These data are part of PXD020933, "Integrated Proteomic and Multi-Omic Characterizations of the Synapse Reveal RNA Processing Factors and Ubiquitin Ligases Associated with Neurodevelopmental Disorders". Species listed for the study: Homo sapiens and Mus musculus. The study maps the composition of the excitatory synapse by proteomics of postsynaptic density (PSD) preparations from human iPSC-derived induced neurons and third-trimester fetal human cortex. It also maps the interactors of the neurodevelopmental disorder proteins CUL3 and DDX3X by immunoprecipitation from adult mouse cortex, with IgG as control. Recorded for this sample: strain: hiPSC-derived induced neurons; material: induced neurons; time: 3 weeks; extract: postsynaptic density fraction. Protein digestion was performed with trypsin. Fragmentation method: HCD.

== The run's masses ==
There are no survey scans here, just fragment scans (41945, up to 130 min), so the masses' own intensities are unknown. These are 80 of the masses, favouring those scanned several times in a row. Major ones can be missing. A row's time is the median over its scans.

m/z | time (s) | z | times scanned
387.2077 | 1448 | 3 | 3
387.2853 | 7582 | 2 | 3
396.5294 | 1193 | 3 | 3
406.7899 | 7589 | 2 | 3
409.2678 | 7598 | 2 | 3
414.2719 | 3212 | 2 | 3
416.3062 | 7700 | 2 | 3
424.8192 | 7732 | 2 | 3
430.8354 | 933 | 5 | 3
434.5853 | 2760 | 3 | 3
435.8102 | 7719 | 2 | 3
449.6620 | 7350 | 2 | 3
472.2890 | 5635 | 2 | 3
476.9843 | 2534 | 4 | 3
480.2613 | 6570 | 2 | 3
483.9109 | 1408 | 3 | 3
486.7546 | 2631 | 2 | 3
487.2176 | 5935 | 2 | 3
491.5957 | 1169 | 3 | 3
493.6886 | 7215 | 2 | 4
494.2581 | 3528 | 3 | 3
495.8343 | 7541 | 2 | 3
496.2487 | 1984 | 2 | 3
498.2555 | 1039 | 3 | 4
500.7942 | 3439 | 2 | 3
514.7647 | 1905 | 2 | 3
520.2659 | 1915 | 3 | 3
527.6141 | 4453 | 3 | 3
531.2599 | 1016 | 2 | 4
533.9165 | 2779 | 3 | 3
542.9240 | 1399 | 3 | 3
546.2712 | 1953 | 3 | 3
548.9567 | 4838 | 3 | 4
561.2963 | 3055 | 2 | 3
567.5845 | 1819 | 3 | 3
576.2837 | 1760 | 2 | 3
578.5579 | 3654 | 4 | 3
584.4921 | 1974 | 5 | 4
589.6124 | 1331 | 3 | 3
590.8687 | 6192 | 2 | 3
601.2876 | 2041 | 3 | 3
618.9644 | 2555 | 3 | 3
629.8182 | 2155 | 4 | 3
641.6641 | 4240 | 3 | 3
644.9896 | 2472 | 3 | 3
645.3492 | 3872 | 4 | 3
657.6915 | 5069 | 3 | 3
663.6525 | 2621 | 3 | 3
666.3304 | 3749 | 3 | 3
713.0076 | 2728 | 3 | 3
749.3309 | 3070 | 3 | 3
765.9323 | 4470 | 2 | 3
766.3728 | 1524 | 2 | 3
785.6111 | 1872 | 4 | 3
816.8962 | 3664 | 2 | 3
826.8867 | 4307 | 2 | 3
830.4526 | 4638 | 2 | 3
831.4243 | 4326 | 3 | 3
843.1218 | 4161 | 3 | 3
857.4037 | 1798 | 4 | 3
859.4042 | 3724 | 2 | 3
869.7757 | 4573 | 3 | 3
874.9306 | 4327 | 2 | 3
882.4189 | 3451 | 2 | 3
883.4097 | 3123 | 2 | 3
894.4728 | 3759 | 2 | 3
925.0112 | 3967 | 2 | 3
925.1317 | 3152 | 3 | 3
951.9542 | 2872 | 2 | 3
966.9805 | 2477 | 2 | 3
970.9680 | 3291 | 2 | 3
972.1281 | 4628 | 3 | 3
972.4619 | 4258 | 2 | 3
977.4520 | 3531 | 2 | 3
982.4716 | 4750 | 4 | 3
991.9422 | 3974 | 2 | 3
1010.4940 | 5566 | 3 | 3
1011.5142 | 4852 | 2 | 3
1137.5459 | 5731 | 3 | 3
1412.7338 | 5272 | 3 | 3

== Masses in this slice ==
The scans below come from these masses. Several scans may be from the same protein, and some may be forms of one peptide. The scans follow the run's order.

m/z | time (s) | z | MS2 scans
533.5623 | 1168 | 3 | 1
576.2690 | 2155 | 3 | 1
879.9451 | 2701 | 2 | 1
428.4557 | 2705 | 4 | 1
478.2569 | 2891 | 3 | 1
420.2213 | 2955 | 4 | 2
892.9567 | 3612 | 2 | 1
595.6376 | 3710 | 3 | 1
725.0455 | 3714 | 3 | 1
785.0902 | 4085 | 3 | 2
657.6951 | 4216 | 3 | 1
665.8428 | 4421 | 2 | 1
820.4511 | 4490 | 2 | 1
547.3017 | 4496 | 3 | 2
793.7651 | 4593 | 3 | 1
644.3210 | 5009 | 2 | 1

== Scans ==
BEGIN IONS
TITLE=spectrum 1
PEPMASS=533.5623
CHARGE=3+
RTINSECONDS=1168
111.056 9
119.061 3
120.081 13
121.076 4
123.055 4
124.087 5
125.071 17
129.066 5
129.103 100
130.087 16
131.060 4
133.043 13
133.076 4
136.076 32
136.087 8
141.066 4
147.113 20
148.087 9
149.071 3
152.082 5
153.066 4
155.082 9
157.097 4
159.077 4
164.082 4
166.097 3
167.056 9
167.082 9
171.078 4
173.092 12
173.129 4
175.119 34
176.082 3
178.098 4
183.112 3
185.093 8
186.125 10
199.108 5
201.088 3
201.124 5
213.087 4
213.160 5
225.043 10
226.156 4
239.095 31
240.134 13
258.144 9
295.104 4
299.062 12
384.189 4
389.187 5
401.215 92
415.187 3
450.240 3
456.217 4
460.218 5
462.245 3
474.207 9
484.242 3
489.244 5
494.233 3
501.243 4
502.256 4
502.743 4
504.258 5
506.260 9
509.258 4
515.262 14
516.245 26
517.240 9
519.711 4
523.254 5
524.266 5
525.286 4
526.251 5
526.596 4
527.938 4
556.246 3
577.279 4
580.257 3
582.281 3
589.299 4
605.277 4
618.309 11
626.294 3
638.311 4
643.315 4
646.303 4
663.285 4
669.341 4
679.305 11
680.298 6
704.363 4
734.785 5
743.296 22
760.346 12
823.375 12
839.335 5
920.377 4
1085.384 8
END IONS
Peak labels: 175.119 -> y1, 401.215 -> y3, 516.245 -> y4, 679.305 -> y5, 839.335 -> y6, 663.285 -> y10^2+, 743.296 -> y11^2+, 646.303 -> b5, 760.346 -> b6, 920.377 -> b7, 384.189 -> y3-NH3, 734.785 -> y11-NH3^2+, 618.309 -> a5, 133.043 -> Imm-C(cam), 136.076 -> Imm-Y
Candidate sequences:
  IC[Carbamidomethyl]RESNC[Carbamidomethyl]YDPER (near certain, 99%)
Protein: Clathrin heavy chain 1 (CLTC, Q00610)

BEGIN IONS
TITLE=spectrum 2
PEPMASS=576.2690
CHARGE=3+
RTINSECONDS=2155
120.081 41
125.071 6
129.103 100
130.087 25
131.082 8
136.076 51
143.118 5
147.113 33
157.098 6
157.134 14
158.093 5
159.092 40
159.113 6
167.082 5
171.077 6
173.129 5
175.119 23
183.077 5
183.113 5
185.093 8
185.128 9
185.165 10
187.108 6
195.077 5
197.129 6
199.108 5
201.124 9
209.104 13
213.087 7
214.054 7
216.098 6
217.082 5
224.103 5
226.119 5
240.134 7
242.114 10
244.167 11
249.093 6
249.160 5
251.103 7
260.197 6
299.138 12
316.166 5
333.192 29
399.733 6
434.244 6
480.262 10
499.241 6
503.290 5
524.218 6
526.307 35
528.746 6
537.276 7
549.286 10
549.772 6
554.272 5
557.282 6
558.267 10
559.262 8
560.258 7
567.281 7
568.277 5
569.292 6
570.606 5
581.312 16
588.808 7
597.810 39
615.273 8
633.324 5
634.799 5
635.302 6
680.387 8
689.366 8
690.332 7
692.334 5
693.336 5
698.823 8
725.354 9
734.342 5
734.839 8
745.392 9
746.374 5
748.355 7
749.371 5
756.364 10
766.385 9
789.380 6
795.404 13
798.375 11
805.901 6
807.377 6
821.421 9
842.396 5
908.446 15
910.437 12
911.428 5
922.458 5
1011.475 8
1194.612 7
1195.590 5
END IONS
Peak labels: 147.113 -> y1, 333.192 -> y2, 480.262 -> y3, 581.312 -> y4, 680.387 -> y5, 795.404 -> y6, 910.437 -> y7, 1011.475 -> y8, 698.823 -> y11^2+, 734.342 -> y12^2+, 798.375 -> y13^2+, 569.292 -> b5, 524.218 -> b9^2+, 129.103 -> y1-H2O, 130.087 -> y1-NH3, 316.166 -> y2-NH3, 766.385 -> y13-CH4SO^2+, 789.380 -> y13-H2O^2+, 615.273 -> b11-H2O^2+, 120.081 -> Imm-F, 159.092 -> Imm-W, 734.839 -> y12^2+ 13C
Candidate sequences:
  MKAHTM[Oxidation]TDDVTFWK (near certain, 98%)
Protein: Clathrin heavy chain 1 (CLTC, Q00610)

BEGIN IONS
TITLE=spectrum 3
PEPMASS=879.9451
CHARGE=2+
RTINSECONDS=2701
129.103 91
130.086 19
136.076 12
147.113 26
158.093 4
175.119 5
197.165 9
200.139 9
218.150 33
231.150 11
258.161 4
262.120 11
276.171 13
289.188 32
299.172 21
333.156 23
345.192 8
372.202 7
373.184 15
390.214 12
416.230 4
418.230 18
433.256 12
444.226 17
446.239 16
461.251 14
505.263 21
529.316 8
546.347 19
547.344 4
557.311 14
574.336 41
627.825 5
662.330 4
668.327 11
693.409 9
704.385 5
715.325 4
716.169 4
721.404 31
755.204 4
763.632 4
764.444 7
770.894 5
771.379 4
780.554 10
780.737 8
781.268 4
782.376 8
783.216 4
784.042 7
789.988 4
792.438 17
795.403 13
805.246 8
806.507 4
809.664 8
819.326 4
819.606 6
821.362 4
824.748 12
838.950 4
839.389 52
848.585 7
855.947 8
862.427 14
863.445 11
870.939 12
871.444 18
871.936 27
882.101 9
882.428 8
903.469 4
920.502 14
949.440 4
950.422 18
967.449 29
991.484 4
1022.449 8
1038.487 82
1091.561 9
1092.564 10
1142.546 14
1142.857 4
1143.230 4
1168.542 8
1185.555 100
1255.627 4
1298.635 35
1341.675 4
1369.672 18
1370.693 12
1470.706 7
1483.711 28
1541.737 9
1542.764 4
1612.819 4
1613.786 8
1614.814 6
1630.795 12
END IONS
Peak labels: 147.113 -> y1, 218.150 -> y2, 289.188 -> y3, 418.230 -> y4, 505.263 -> y5, 668.327 -> y6, 782.376 -> y7, 839.389 -> y8, 967.449 -> y9, 1038.487 -> y10, 1185.555 -> y11, 1298.635 -> y12, 1369.672 -> y13, 1483.711 -> y14, 1630.795 -> y15, 276.171 -> b2, 390.214 -> b3, 461.251 -> b4, 574.336 -> b5, 721.404 -> b6, 792.438 -> b7, 920.502 -> b8, 1091.561 -> b10, 627.825 -> b11^2+, 1341.675 -> b12, 1470.706 -> b13, 1541.737 -> b14, 771.379 -> b14^2+, 129.103 -> y1-H2O, 130.086 -> y1-NH3, 200.139 -> y2-H2O, 949.440 -> y9-H2O, 950.422 -> y9-NH3, 1168.542 -> y11-NH3, 258.161 -> b2-H2O, 372.202 -> b3-H2O, 373.184 -> b3-NH3, 444.226 -> b4-NH3, 557.311 -> b5-NH3, 704.385 -> b6-NH3, 903.469 -> b8-NH3, 662.330 -> b12-H2O^2+, 433.256 -> a4, 693.409 -> a6, 764.444 -> a7, 870.939 -> prec-H2O^2+, 262.120 -> internal FN, 299.172 -> internal NAL, 333.156 -> internal FNA, 446.239 -> internal FNAL, 136.076 -> Imm-Y, 871.444 -> prec-H2O^2+ 13C, 1092.564 -> b10 13C
Candidate sequences:
  KFNALFAQGNYSEAAK (near certain, 99%)
Protein: Clathrin heavy chain 1 (CLTC, Q00610)

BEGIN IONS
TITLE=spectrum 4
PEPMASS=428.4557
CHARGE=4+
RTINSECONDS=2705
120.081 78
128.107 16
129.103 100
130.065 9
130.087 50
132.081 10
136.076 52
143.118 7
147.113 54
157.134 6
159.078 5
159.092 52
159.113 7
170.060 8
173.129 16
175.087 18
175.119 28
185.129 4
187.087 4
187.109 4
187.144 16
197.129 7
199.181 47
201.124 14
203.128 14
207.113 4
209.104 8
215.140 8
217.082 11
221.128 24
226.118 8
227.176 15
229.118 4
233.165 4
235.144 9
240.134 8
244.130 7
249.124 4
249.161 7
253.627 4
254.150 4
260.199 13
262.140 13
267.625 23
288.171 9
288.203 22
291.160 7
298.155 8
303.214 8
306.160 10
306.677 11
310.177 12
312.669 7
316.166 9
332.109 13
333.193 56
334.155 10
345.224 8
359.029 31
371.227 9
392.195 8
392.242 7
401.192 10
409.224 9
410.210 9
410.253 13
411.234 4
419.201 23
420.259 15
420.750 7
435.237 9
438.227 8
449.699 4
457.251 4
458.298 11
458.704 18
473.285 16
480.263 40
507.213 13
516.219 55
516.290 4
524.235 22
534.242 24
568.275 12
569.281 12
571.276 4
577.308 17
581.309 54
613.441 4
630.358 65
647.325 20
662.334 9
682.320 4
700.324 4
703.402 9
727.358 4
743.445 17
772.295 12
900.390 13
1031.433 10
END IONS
Compared with scan 2, the neutral mass is about 15.99 Da lighter. Shared peaks include scan 2's b5, y1, y2, y3 and y4. Moved by the same mass, divided by the ion's charge: scan 2's b9^2+ to 516.219.
Peak labels: 147.113 -> y1, 333.193 -> y2, 480.263 -> y3, 581.309 -> y4, 291.160 -> y4^2+, 569.281 -> b5, 700.324 -> b6, 401.192 -> b7^2+, 458.704 -> b8^2+, 1031.433 -> b9, 516.219 -> b9^2+, 129.103 -> y1-H2O, 130.087 -> y1-NH3, 316.166 -> y2-NH3, 682.320 -> b6-H2O, 449.699 -> b8-H2O^2+, 507.213 -> b9-H2O^2+, 332.109 -> internal TDD, 120.081 -> Imm-F, 159.092 -> Imm-W
Candidate sequences:
  MKAHTMTDDVTFWK (near certain, 99%)
Protein: Clathrin heavy chain 1 (CLTC, Q00610)

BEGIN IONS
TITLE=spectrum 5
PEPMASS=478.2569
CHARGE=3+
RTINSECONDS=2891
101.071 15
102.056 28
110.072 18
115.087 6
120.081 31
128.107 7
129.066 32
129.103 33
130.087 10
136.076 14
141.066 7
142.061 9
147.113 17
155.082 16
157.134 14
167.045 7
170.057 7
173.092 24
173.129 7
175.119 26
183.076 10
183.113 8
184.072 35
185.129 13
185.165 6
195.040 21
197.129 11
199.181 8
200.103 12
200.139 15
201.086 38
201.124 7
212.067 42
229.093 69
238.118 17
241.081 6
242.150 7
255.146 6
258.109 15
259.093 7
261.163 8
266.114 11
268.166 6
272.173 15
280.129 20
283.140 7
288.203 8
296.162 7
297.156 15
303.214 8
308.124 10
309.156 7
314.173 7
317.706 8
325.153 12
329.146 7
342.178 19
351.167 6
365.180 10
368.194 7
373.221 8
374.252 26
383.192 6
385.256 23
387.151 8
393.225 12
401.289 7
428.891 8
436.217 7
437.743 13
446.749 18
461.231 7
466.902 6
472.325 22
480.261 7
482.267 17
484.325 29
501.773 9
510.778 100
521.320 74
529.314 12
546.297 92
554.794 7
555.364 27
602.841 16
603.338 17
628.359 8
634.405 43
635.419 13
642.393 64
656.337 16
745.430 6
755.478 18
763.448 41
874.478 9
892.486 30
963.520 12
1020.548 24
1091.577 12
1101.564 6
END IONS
Peak labels: 147.113 -> y1, 303.214 -> y2, 374.252 -> y3, 521.320 -> y4, 261.163 -> y4^2+, 634.405 -> y5, 317.706 -> y5^2+, 763.448 -> y6, 892.486 -> y7, 446.749 -> y7^2+, 963.520 -> y8, 482.267 -> y8^2+, 1020.548 -> y9, 510.778 -> y9^2+, 1091.577 -> y10, 546.297 -> y10^2+, 602.841 -> y11^2+, 229.093 -> b2, 342.178 -> b3, 129.103 -> y1-H2O, 130.087 -> y1-NH3, 745.430 -> y6-H2O, 373.221 -> y6-H2O^2+, 874.478 -> y7-H2O, 437.743 -> y7-H2O^2+, 501.773 -> y9-H2O^2+, 212.067 -> b2-NH3, 325.153 -> b3-NH3, 101.071 -> internal AG-CO, 129.066 -> internal AG, 157.134 -> internal LA-CO, 173.092 -> internal AE-CO, 183.076 -> internal AE-H2O, 185.129 -> internal LA, 200.103 -> internal AGA, 201.086 -> internal AE, 241.081 -> internal EE-H2O, 242.150 -> internal LAG, 258.109 -> internal GAE, 259.093 -> internal EE, 329.146 -> internal AGAE, 387.151 -> internal GAEE, 102.056 -> Imm-E, 120.081 -> Imm-F, 603.338 -> y11^2+ 13C
Candidate sequences:
  NNLAGAEELFARK (near certain, 99%)
Protein: Clathrin heavy chain 1 (CLTC, Q00610)

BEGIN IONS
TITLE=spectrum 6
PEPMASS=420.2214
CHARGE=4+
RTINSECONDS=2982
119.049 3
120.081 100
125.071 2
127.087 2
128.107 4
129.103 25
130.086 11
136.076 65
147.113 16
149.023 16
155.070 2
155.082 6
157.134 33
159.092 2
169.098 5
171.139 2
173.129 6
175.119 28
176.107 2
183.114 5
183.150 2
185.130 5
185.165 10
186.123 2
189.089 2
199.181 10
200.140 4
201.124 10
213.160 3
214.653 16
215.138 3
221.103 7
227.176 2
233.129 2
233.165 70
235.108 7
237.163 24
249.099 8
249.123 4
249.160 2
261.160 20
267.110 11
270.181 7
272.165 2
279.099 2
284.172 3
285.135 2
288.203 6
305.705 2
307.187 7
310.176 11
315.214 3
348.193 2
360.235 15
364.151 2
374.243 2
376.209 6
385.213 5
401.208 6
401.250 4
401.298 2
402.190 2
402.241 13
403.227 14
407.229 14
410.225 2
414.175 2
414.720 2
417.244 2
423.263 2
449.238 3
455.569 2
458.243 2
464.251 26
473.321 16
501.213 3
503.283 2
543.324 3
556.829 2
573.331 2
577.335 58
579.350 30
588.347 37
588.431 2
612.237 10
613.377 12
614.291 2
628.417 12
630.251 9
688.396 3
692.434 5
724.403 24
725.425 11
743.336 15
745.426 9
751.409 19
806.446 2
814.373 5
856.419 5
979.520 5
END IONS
Peak labels: 175.119 -> y1, 360.235 -> y2, 473.321 -> y3, 237.163 -> y3^2+, 588.347 -> y4, 751.409 -> y5, 376.209 -> y5^2+, 979.520 -> y7, 455.569 -> y10^3+, 185.130 -> b2, 814.373 -> b7, 157.134 -> a2, 364.151 -> internal FTD, 414.175 -> internal EHF, 120.081 -> Imm-F, 136.076 -> Imm-Y
Candidate sequences:
  ALEHFTDLYDIK[Carbamidomethyl]R (very likely, 90%)
Protein: Clathrin heavy chain 1 (CLTC, Q00610)

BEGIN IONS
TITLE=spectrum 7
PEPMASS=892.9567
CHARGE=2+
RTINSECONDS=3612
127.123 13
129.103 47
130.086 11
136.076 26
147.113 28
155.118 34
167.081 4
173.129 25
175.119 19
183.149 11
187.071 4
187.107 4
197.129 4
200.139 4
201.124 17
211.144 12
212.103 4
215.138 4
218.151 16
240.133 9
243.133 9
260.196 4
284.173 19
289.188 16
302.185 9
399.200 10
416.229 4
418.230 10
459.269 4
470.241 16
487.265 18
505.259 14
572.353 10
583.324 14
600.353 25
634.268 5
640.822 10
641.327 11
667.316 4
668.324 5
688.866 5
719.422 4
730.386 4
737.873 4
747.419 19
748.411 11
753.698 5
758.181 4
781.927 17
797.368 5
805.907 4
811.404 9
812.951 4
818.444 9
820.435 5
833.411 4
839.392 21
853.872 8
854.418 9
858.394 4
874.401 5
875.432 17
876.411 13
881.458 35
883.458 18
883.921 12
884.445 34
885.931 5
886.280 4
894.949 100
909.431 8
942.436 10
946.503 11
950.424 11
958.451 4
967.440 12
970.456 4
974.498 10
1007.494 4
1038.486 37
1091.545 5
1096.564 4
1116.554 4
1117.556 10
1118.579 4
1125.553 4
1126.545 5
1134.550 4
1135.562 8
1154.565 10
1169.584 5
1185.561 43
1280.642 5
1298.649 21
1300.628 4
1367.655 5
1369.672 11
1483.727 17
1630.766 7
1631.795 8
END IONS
Compared with scan 3, the neutral mass is about 26.02 Da heavier. Shared peaks include scan 3's y8, y9, y10, y11, y12, y13, y14 and y15. Moved by the same mass: scan 3's b2 to 302.185, b3 to 416.229, b4 to 487.265, b5 to 600.353, b6 to 747.419.
Peak labels: 147.113 -> y1, 218.151 -> y2, 289.188 -> y3, 418.230 -> y4, 505.259 -> y5, 668.324 -> y6, 839.392 -> y8, 967.440 -> y9, 1038.486 -> y10, 1185.561 -> y11, 1298.649 -> y12, 1369.672 -> y13, 1483.727 -> y14, 1630.766 -> y15, 155.118 -> b1, 302.185 -> b2, 416.229 -> b3, 487.265 -> b4, 600.353 -> b5, 747.419 -> b6, 818.444 -> b7, 946.503 -> b8, 1280.642 -> b11, 640.822 -> b11^2+, 1367.655 -> b12, 129.103 -> y1-H2O, 130.086 -> y1-NH3, 200.139 -> y2-H2O, 201.124 -> y2-NH3, 950.424 -> y9-NH3, 284.173 -> b2-H2O, 399.200 -> b3-NH3, 470.241 -> b4-NH3, 583.324 -> b5-NH3, 730.386 -> b6-NH3, 127.123 -> a1, 459.269 -> a4, 572.353 -> a5, 719.422 -> a6, 884.445 -> prec-NH3^2+, 136.076 -> Imm-Y, 641.327 -> b11^2+ 13C
Candidate sequences:
  [Delta:H(2)C(2)]-KFNALFAQGNYSEAAK (very likely, 90%)
Protein: Clathrin heavy chain 1 (CLTC, Q00610)

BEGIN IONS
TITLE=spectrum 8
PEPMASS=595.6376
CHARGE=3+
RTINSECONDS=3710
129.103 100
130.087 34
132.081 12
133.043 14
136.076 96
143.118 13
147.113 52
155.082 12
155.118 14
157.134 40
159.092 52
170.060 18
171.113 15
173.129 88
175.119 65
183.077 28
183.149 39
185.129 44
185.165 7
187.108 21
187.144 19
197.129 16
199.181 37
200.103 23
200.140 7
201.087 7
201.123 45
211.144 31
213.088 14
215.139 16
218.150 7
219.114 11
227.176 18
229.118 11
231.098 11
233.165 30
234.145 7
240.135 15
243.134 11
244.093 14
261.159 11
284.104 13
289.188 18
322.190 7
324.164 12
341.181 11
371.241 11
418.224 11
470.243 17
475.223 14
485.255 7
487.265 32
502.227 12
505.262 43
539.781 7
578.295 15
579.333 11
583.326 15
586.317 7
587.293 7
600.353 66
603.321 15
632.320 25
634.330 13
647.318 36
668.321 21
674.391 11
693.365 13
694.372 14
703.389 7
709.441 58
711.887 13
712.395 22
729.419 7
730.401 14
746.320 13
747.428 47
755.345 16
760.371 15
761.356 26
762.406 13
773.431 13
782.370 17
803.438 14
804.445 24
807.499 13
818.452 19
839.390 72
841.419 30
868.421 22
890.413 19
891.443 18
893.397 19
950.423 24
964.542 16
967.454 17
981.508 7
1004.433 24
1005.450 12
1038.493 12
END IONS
Same neutral mass as scan 7, at another charge, but 2 min later. The peaks in common include that scan's y2, y3, y4, y5, y6, y8, y9 and y10.
Peak labels: 147.113 -> y1, 218.150 -> y2, 289.188 -> y3, 418.224 -> y4, 505.262 -> y5, 668.321 -> y6, 782.370 -> y7, 839.390 -> y8, 967.454 -> y9, 1038.493 -> y10, 155.118 -> b1, 487.265 -> b4, 600.353 -> b5, 747.428 -> b6, 818.452 -> b7, 129.103 -> y1-H2O, 130.087 -> y1-NH3, 200.140 -> y2-H2O, 201.123 -> y2-NH3, 950.423 -> y9-NH3, 475.223 -> y9-H2O^2+, 200.103 -> b3-NH3^2+, 470.243 -> b4-NH3, 583.326 -> b5-NH3, 729.419 -> b6-H2O, 730.401 -> b6-NH3, 632.320 -> b11-NH3^2+, 136.076 -> Imm-Y
Candidate sequences:
  [Delta:H(2)C(2)]-KFNALFAQGNYSEAAK (very likely, 85%)
  other (long shot, 15%)
Protein: Clathrin heavy chain 1 (CLTC, Q00610)

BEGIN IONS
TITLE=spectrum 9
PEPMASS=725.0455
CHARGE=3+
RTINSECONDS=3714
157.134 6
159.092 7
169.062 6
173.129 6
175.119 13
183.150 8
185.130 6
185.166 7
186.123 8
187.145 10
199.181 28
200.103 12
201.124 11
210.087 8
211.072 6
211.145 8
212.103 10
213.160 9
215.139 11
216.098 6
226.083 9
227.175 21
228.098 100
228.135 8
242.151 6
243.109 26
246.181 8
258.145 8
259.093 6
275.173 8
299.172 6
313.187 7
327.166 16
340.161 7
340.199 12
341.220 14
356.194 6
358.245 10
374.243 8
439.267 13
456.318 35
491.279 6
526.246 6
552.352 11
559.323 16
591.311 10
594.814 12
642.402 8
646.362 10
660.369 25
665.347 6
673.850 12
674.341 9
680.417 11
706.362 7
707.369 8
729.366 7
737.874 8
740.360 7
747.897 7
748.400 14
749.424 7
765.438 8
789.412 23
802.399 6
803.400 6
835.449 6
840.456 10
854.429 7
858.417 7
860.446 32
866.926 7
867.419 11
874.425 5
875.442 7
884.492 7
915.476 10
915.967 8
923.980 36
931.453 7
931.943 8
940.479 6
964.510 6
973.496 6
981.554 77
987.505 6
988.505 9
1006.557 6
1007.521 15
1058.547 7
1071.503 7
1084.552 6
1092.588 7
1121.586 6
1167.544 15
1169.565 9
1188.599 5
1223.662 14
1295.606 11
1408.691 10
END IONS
Peak labels: 275.173 -> y2, 374.243 -> y3, 559.323 -> y5, 660.369 -> y6, 789.412 -> y7, 860.446 -> y8, 1007.521 -> y9, 1167.544 -> y10, 1295.606 -> y11, 1408.691 -> y12, 875.442 -> y15^2+, 923.980 -> y16^2+, 973.496 -> y17^2+, 228.098 -> b2, 327.166 -> b3, 765.438 -> b7, 1006.557 -> b9, 258.145 -> y2-NH3, 866.926 -> y15-NH3^2+, 915.476 -> y16-NH3^2+, 964.510 -> y17-H2O^2+, 210.087 -> b2-H2O, 211.072 -> b2-NH3, 748.400 -> b7-NH3, 200.103 -> a2, 299.172 -> a3, 340.199 -> internal PNK, 341.220 -> internal VIQ, 356.194 -> internal QVQ, 439.267 -> internal VPNK, 552.352 -> internal PNKVI
Candidate sequences:
  [Acetyl]-ANVPNKVIQC[Carbamidomethyl]FAETGQVQK (very likely, 85%)
  other (long shot, 15%)
Protein: Clathrin heavy chain 1 (CLTC, Q00610)

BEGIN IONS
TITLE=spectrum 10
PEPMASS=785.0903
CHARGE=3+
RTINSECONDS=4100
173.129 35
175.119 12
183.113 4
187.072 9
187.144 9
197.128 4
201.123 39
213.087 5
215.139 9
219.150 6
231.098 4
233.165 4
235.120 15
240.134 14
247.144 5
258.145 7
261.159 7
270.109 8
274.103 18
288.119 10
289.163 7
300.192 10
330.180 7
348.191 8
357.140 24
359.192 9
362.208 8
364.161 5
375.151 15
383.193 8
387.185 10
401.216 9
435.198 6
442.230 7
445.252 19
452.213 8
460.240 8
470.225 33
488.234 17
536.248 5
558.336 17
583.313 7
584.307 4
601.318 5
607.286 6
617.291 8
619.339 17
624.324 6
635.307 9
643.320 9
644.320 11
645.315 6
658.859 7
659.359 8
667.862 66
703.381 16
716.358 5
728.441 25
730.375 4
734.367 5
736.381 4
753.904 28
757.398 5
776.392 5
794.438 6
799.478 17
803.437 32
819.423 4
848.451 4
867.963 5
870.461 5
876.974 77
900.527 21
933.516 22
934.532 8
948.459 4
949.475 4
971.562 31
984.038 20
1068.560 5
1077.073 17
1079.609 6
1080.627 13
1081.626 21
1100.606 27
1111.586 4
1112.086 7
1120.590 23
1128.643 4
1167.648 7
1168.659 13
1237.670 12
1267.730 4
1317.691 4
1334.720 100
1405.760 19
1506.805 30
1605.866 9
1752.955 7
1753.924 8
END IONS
Peak labels: 175.119 -> y1, 289.163 -> y2, 445.252 -> y4, 558.336 -> y5, 728.441 -> y7, 799.478 -> y8, 900.527 -> y9, 971.562 -> y10, 1100.606 -> y11, 1237.670 -> y12, 619.339 -> y12^2+, 1334.720 -> y13, 667.862 -> y13^2+, 1405.760 -> y14, 703.381 -> y14^2+, 1506.805 -> y15, 753.904 -> y15^2+, 1605.866 -> y16, 803.437 -> y16^2+, 876.974 -> y17^2+, 933.516 -> y18^2+, 984.038 -> y19^2+, 1077.073 -> y21^2+, 1120.590 -> y22^2+, 201.123 -> b2, 258.145 -> b3, 387.185 -> b4, 488.234 -> b5, 601.318 -> b6, 1317.691 -> y13-NH3, 658.859 -> y13-H2O^2+, 794.438 -> y16-H2O^2+, 867.963 -> y17-H2O^2+, 1068.560 -> y21-NH3^2+, 1111.586 -> y22-H2O^2+, 183.113 -> b2-H2O, 240.134 -> b3-H2O, 470.225 -> b5-H2O, 583.313 -> b6-H2O, 730.375 -> b7-H2O, 173.129 -> a2, 359.192 -> a4, 460.240 -> a5, 187.072 -> internal GE, 187.144 -> internal TI-CO, 197.128 -> internal TI-H2O, 213.087 -> internal ET-H2O, 215.139 -> internal TI, 219.150 -> internal FV-CO, 231.098 -> internal ET, 233.165 -> internal IF-CO, 235.120 -> internal PH, 247.144 -> internal FV, 261.159 -> internal IF, 270.109 -> internal GET-H2O, 274.103 -> internal SGE, 288.119 -> internal GET, 330.180 -> internal FVT-H2O, 348.191 -> internal FVT, 362.208 -> internal TIF, 364.161 -> internal PHE, 375.151 -> internal SGET, 435.198 -> internal APHE, 536.248 -> internal PHEAT, 607.286 -> internal PHEATA, 659.359 -> y13-H2O^2+ 13C, 1112.086 -> y22-H2O^2+ 13C
Candidate sequences:
  ISGETIFVTAPHEATAGIIGVNR (near certain, 99%)
Protein: Clathrin heavy chain 1 (CLTC, Q00610)

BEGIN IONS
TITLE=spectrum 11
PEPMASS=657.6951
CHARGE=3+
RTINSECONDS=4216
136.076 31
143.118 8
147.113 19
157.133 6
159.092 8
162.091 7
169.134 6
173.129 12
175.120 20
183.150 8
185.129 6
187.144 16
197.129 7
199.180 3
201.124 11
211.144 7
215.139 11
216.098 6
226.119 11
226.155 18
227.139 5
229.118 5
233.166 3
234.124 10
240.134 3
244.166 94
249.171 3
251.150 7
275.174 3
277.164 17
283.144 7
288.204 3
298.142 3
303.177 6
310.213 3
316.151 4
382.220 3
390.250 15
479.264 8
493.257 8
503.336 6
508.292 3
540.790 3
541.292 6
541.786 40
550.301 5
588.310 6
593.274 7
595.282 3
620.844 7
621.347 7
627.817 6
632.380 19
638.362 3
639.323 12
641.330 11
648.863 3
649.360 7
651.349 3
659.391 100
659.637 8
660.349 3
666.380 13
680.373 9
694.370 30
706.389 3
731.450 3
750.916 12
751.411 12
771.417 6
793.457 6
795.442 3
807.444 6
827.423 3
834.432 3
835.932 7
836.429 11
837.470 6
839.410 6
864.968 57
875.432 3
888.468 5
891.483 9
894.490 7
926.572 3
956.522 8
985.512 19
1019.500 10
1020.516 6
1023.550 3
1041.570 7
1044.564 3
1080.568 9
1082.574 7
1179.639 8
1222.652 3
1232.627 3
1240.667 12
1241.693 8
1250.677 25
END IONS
Peak labels: 147.113 -> y1, 244.166 -> y2, 888.468 -> y8, 985.512 -> y9, 493.257 -> y9^2+, 1082.574 -> y10, 541.786 -> y10^2+, 277.164 -> b2, 390.250 -> b3, 503.336 -> b4, 632.380 -> b5, 731.450 -> b6, 1241.693 -> b12, 621.347 -> b12^2+, 226.155 -> y2-H2O, 227.139 -> y2-NH3, 249.171 -> a2, 595.282 -> internal PPTGNQ
Candidate sequences:
  [Delta:H(2)C(2)]-LHIIEVGTPPTGNQPFPK (likely, 80%)
  other (long shot, 20%)
Protein: Clathrin heavy chain 1 (CLTC, Q00610), if the peptide is right

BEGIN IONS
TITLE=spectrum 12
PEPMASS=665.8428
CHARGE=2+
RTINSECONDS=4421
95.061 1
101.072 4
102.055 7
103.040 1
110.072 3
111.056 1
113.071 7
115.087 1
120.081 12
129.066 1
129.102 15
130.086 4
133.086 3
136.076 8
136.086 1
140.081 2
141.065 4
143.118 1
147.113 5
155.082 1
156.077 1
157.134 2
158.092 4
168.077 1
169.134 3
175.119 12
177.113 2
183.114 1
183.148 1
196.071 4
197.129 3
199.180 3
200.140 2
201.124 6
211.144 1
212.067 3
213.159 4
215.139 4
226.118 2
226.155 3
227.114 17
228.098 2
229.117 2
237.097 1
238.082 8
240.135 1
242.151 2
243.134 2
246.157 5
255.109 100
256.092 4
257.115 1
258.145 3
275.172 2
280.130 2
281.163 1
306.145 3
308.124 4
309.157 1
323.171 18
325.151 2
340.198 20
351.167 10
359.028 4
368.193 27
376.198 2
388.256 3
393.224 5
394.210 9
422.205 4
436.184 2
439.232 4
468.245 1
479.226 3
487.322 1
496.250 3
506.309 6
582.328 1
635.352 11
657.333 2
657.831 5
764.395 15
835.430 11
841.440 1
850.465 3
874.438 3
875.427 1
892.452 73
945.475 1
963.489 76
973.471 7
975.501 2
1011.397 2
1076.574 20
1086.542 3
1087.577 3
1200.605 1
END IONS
Peak labels: 175.119 -> y1, 246.157 -> y2, 393.224 -> y3, 506.309 -> y4, 635.352 -> y5, 764.395 -> y6, 835.430 -> y7, 892.452 -> y8, 963.489 -> y9, 1076.574 -> y10, 141.065 -> b1, 255.109 -> b2, 368.193 -> b3, 439.232 -> b4, 496.250 -> b5, 158.092 -> y1-NH3, 376.198 -> y3-NH3, 874.438 -> y8-H2O, 875.427 -> y8-NH3, 945.475 -> y9-H2O, 237.097 -> b2-H2O, 238.082 -> b2-NH3, 351.167 -> b3-NH3, 422.205 -> b4-NH3, 479.226 -> b5-NH3, 113.071 -> a1, 227.114 -> a2, 340.198 -> a3, 657.333 -> prec-NH3^2+, 101.072 -> internal AG-CO, 129.066 -> internal AG, 215.139 -> internal EL-CO, 242.151 -> internal LAG, 243.134 -> internal EL, 102.055 -> Imm-E, 120.081 -> Imm-F
Candidate sequences:
  [Delta:H(2)C(2)]-NNLAGAEELFAR (likely, 70%)
  other (long shot, 30%)
Protein: Clathrin heavy chain 1 (CLTC, Q00610), if the peptide is right

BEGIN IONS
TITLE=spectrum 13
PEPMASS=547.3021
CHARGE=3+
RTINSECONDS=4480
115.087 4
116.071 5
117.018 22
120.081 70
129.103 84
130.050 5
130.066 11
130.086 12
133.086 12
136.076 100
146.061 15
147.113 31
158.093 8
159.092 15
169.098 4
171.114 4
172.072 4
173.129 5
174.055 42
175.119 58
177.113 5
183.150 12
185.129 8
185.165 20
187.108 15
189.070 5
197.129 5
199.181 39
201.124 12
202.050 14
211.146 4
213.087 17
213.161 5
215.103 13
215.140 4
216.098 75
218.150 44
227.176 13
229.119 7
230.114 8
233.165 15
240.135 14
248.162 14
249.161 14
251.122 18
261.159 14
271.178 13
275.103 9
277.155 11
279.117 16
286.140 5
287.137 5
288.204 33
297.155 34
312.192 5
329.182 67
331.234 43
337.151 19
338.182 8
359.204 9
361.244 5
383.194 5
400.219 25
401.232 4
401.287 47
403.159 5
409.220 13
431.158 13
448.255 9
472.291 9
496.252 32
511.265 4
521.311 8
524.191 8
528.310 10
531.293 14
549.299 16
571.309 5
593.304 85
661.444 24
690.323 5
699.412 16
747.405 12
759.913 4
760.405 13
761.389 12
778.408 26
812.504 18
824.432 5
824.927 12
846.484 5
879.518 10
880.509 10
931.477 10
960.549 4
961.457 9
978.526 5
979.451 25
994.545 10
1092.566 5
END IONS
Peak labels: 175.119 -> y1, 288.204 -> y2, 401.287 -> y3, 661.444 -> y5, 879.518 -> y6, 994.545 -> y7, 448.255 -> b4, 549.299 -> b5, 761.389 -> b7, 979.451 -> b8, 158.093 -> y1-NH3, 271.178 -> y2-NH3, 747.405 -> y12-H2O^2+, 211.146 -> b2-NH3, 531.293 -> b5-H2O, 961.457 -> b8-H2O, 521.311 -> a5, 431.158 -> internal PDW[Dioxidation], 120.081 -> Imm-F, 136.076 -> Imm-Y, 159.092 -> Imm-W
Candidate sequences:
  KVGYTPDW[Dioxidation]IFLLR (very likely, 90%)
Protein: Clathrin heavy chain 1 (CLTC, Q00610) (or a close relative)

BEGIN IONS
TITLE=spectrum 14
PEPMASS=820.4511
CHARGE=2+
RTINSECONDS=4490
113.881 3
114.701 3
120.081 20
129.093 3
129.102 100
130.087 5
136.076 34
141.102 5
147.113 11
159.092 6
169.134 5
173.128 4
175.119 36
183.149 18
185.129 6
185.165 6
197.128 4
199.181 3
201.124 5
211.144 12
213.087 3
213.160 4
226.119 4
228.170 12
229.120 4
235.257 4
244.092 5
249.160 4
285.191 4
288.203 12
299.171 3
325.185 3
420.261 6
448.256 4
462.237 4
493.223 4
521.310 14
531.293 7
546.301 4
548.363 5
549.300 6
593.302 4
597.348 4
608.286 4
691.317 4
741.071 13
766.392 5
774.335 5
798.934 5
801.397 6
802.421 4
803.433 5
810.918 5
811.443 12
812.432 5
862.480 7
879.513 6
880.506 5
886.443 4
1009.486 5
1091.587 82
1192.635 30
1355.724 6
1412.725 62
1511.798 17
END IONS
Same neutral mass as scan 13, in a different charge state and at about the same time. The peaks in common include that scan's b4, b5, y1, y2 and y6.
Peak labels: 175.119 -> y1, 288.203 -> y2, 548.363 -> y4, 879.513 -> y6, 1091.587 -> y8, 546.301 -> y8^2+, 1192.635 -> y9, 1355.724 -> y10, 1412.725 -> y11, 1511.798 -> y12, 228.170 -> b2, 285.191 -> b3, 448.256 -> b4, 549.300 -> b5, 862.480 -> y6-NH3, 211.144 -> b2-NH3, 531.293 -> b5-H2O, 420.261 -> a4, 521.310 -> a5, 811.443 -> prec-H2O^2+, 213.087 -> internal PD, 120.081 -> Imm-F, 136.076 -> Imm-Y, 159.092 -> Imm-W
Candidate sequences:
  KVGYTPDW[Dioxidation]IFLLR (very likely, 85%)
  other (long shot, 15%)
Protein: Clathrin heavy chain 1 (CLTC, Q00610) (or a close relative)

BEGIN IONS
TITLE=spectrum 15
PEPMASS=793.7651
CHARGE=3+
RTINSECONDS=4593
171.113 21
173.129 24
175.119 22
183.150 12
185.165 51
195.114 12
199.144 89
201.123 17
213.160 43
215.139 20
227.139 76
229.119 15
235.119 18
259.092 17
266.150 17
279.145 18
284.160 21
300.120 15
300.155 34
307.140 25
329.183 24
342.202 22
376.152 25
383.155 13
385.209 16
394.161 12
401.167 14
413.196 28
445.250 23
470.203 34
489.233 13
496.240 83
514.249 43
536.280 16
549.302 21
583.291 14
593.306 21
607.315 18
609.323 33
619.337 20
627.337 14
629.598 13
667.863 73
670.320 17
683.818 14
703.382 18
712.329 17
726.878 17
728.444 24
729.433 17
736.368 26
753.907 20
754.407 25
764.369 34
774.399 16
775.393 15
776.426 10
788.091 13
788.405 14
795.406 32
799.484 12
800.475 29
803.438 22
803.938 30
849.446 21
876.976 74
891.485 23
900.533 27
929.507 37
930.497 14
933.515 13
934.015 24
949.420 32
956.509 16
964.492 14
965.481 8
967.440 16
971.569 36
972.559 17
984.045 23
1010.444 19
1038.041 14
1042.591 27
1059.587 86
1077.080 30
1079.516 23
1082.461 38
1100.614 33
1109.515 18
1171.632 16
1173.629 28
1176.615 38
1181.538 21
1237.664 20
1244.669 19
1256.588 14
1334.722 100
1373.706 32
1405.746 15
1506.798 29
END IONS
Relative to scan 10, this peptide measures about 26.02 Da heavier. Recurring here: scan 10's y14^2+, y15, y15^2+, y16^2+, y17^2+, y18^2+, y19^2+ and y21^2+. Shifted by that mass: that scan's b5 to 514.249, b6 to 627.337.
Peak labels: 175.119 -> y1, 445.250 -> y4, 728.444 -> y7, 799.484 -> y8, 900.533 -> y9, 971.569 -> y10, 1100.614 -> y11, 1237.664 -> y12, 619.337 -> y12^2+, 1334.722 -> y13, 667.863 -> y13^2+, 1405.746 -> y14, 703.382 -> y14^2+, 1506.798 -> y15, 753.907 -> y15^2+, 803.438 -> y16^2+, 876.976 -> y17^2+, 933.515 -> y18^2+, 984.045 -> y19^2+, 1077.080 -> y21^2+, 227.139 -> b2, 284.160 -> b3, 413.196 -> b4, 514.249 -> b5, 627.337 -> b6, 774.399 -> b7, 266.150 -> b3-H2O, 496.240 -> b5-H2O, 609.323 -> b6-H2O, 956.509 -> b9-H2O, 199.144 -> a2, 385.209 -> a4, 788.091 -> prec-NH3^3+, 171.113 -> internal GI, 173.129 -> internal VT-CO, 201.123 -> internal VT, 215.139 -> internal TI, 235.119 -> internal PH, 754.407 -> y15^2+ 13C, 803.938 -> y16^2+ 13C, 934.015 -> y18^2+ 13C
Candidate sequences:
  [Delta:H(2)C(2)]-ISGETIFVTAPHEATAGIIGVNR (very likely, 85%)
  other (long shot, 15%)
Protein: Clathrin heavy chain 1 (CLTC, Q00610)

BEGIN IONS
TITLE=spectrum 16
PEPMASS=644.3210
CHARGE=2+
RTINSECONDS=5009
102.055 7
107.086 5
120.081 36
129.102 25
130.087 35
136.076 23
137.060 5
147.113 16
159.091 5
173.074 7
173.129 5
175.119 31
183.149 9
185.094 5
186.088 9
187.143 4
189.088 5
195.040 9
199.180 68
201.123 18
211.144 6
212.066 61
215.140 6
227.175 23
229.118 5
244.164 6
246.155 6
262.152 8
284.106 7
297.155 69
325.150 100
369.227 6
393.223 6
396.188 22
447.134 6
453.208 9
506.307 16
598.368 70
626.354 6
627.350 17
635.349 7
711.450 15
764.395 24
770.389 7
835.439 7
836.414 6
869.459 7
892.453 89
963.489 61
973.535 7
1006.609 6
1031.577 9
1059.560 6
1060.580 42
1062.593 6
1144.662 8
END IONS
Peak labels: 175.119 -> y1, 246.155 -> y2, 393.223 -> y3, 506.307 -> y4, 635.349 -> y5, 764.395 -> y6, 835.439 -> y7, 892.453 -> y8, 963.489 -> y9, 212.066 -> b2, 325.150 -> b3, 396.188 -> b4, 453.208 -> b5, 1059.560 -> y10-NH3, 195.040 -> b2-NH3, 297.155 -> a3, 102.055 -> Imm-E, 120.081 -> Imm-F
Candidate sequences:
  N[Ammonia-loss]NLAGAEELFAR (long shot, 35%)
  NN[Ammonia-loss]LAGAEELFAR (long shot, 35%)
  other (long shot, 30%)
The site of the modification is ambiguous.
Protein: Clathrin heavy chain 1 (CLTC, Q00610), if the peptide is right

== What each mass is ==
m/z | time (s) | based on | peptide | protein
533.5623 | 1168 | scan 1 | IC[Carbamidomethyl]RESNC[Carbamidomethyl]YDPER | CLTC
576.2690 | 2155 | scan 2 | MKAHTM[Oxidation]TDDVTFWK | CLTC
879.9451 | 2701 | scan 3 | KFNALFAQGNYSEAAK | CLTC
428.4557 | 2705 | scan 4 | MKAHTMTDDVTFWK | CLTC
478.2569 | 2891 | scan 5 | NNLAGAEELFARK | CLTC
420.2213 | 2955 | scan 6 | ALEHFTDLYDIK[Carbamidomethyl]R | CLTC
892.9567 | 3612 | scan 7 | [Delta:H(2)C(2)]-KFNALFAQGNYSEAAK | CLTC
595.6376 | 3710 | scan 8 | [Delta:H(2)C(2)]-KFNALFAQGNYSEAAK | CLTC
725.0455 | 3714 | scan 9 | [Acetyl]-ANVPNKVIQC[Carbamidomethyl]FAETGQVQK | CLTC
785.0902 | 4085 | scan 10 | ISGETIFVTAPHEATAGIIGVNR | CLTC
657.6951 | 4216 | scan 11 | [Delta:H(2)C(2)]-LHIIEVGTPPTGNQPFPK (uncertain) | CLTC, if the peptide is right
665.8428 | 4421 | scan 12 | [Delta:H(2)C(2)]-NNLAGAEELFAR (uncertain) | CLTC, if the peptide is right
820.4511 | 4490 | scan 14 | KVGYTPDW[Dioxidation]IFLLR | CLTC (or a close relative)
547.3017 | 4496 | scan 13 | KVGYTPDW[Dioxidation]IFLLR | CLTC (or a close relative)
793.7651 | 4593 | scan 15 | [Delta:H(2)C(2)]-ISGETIFVTAPHEATAGIIGVNR | CLTC
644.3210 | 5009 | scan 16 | N[Ammonia-loss]NLAGAEELFAR (only a guess) | CLTC, if the peptide is right

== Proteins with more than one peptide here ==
- Scans 1, 2, 3, 4, 5, 6, 7, 8, 9, 10, 13, 14 and 15: 8 peptides of Clathrin heavy chain 1 (CLTC, Q00610). These scans cover residues 99-112, 298-320, 355-382, 482-500, 507-519, 626-638 and 747-758 of its 1675 residues. 1 of the peptides could also come from a close relative. Scans 11, 12 and 16 may belong here too.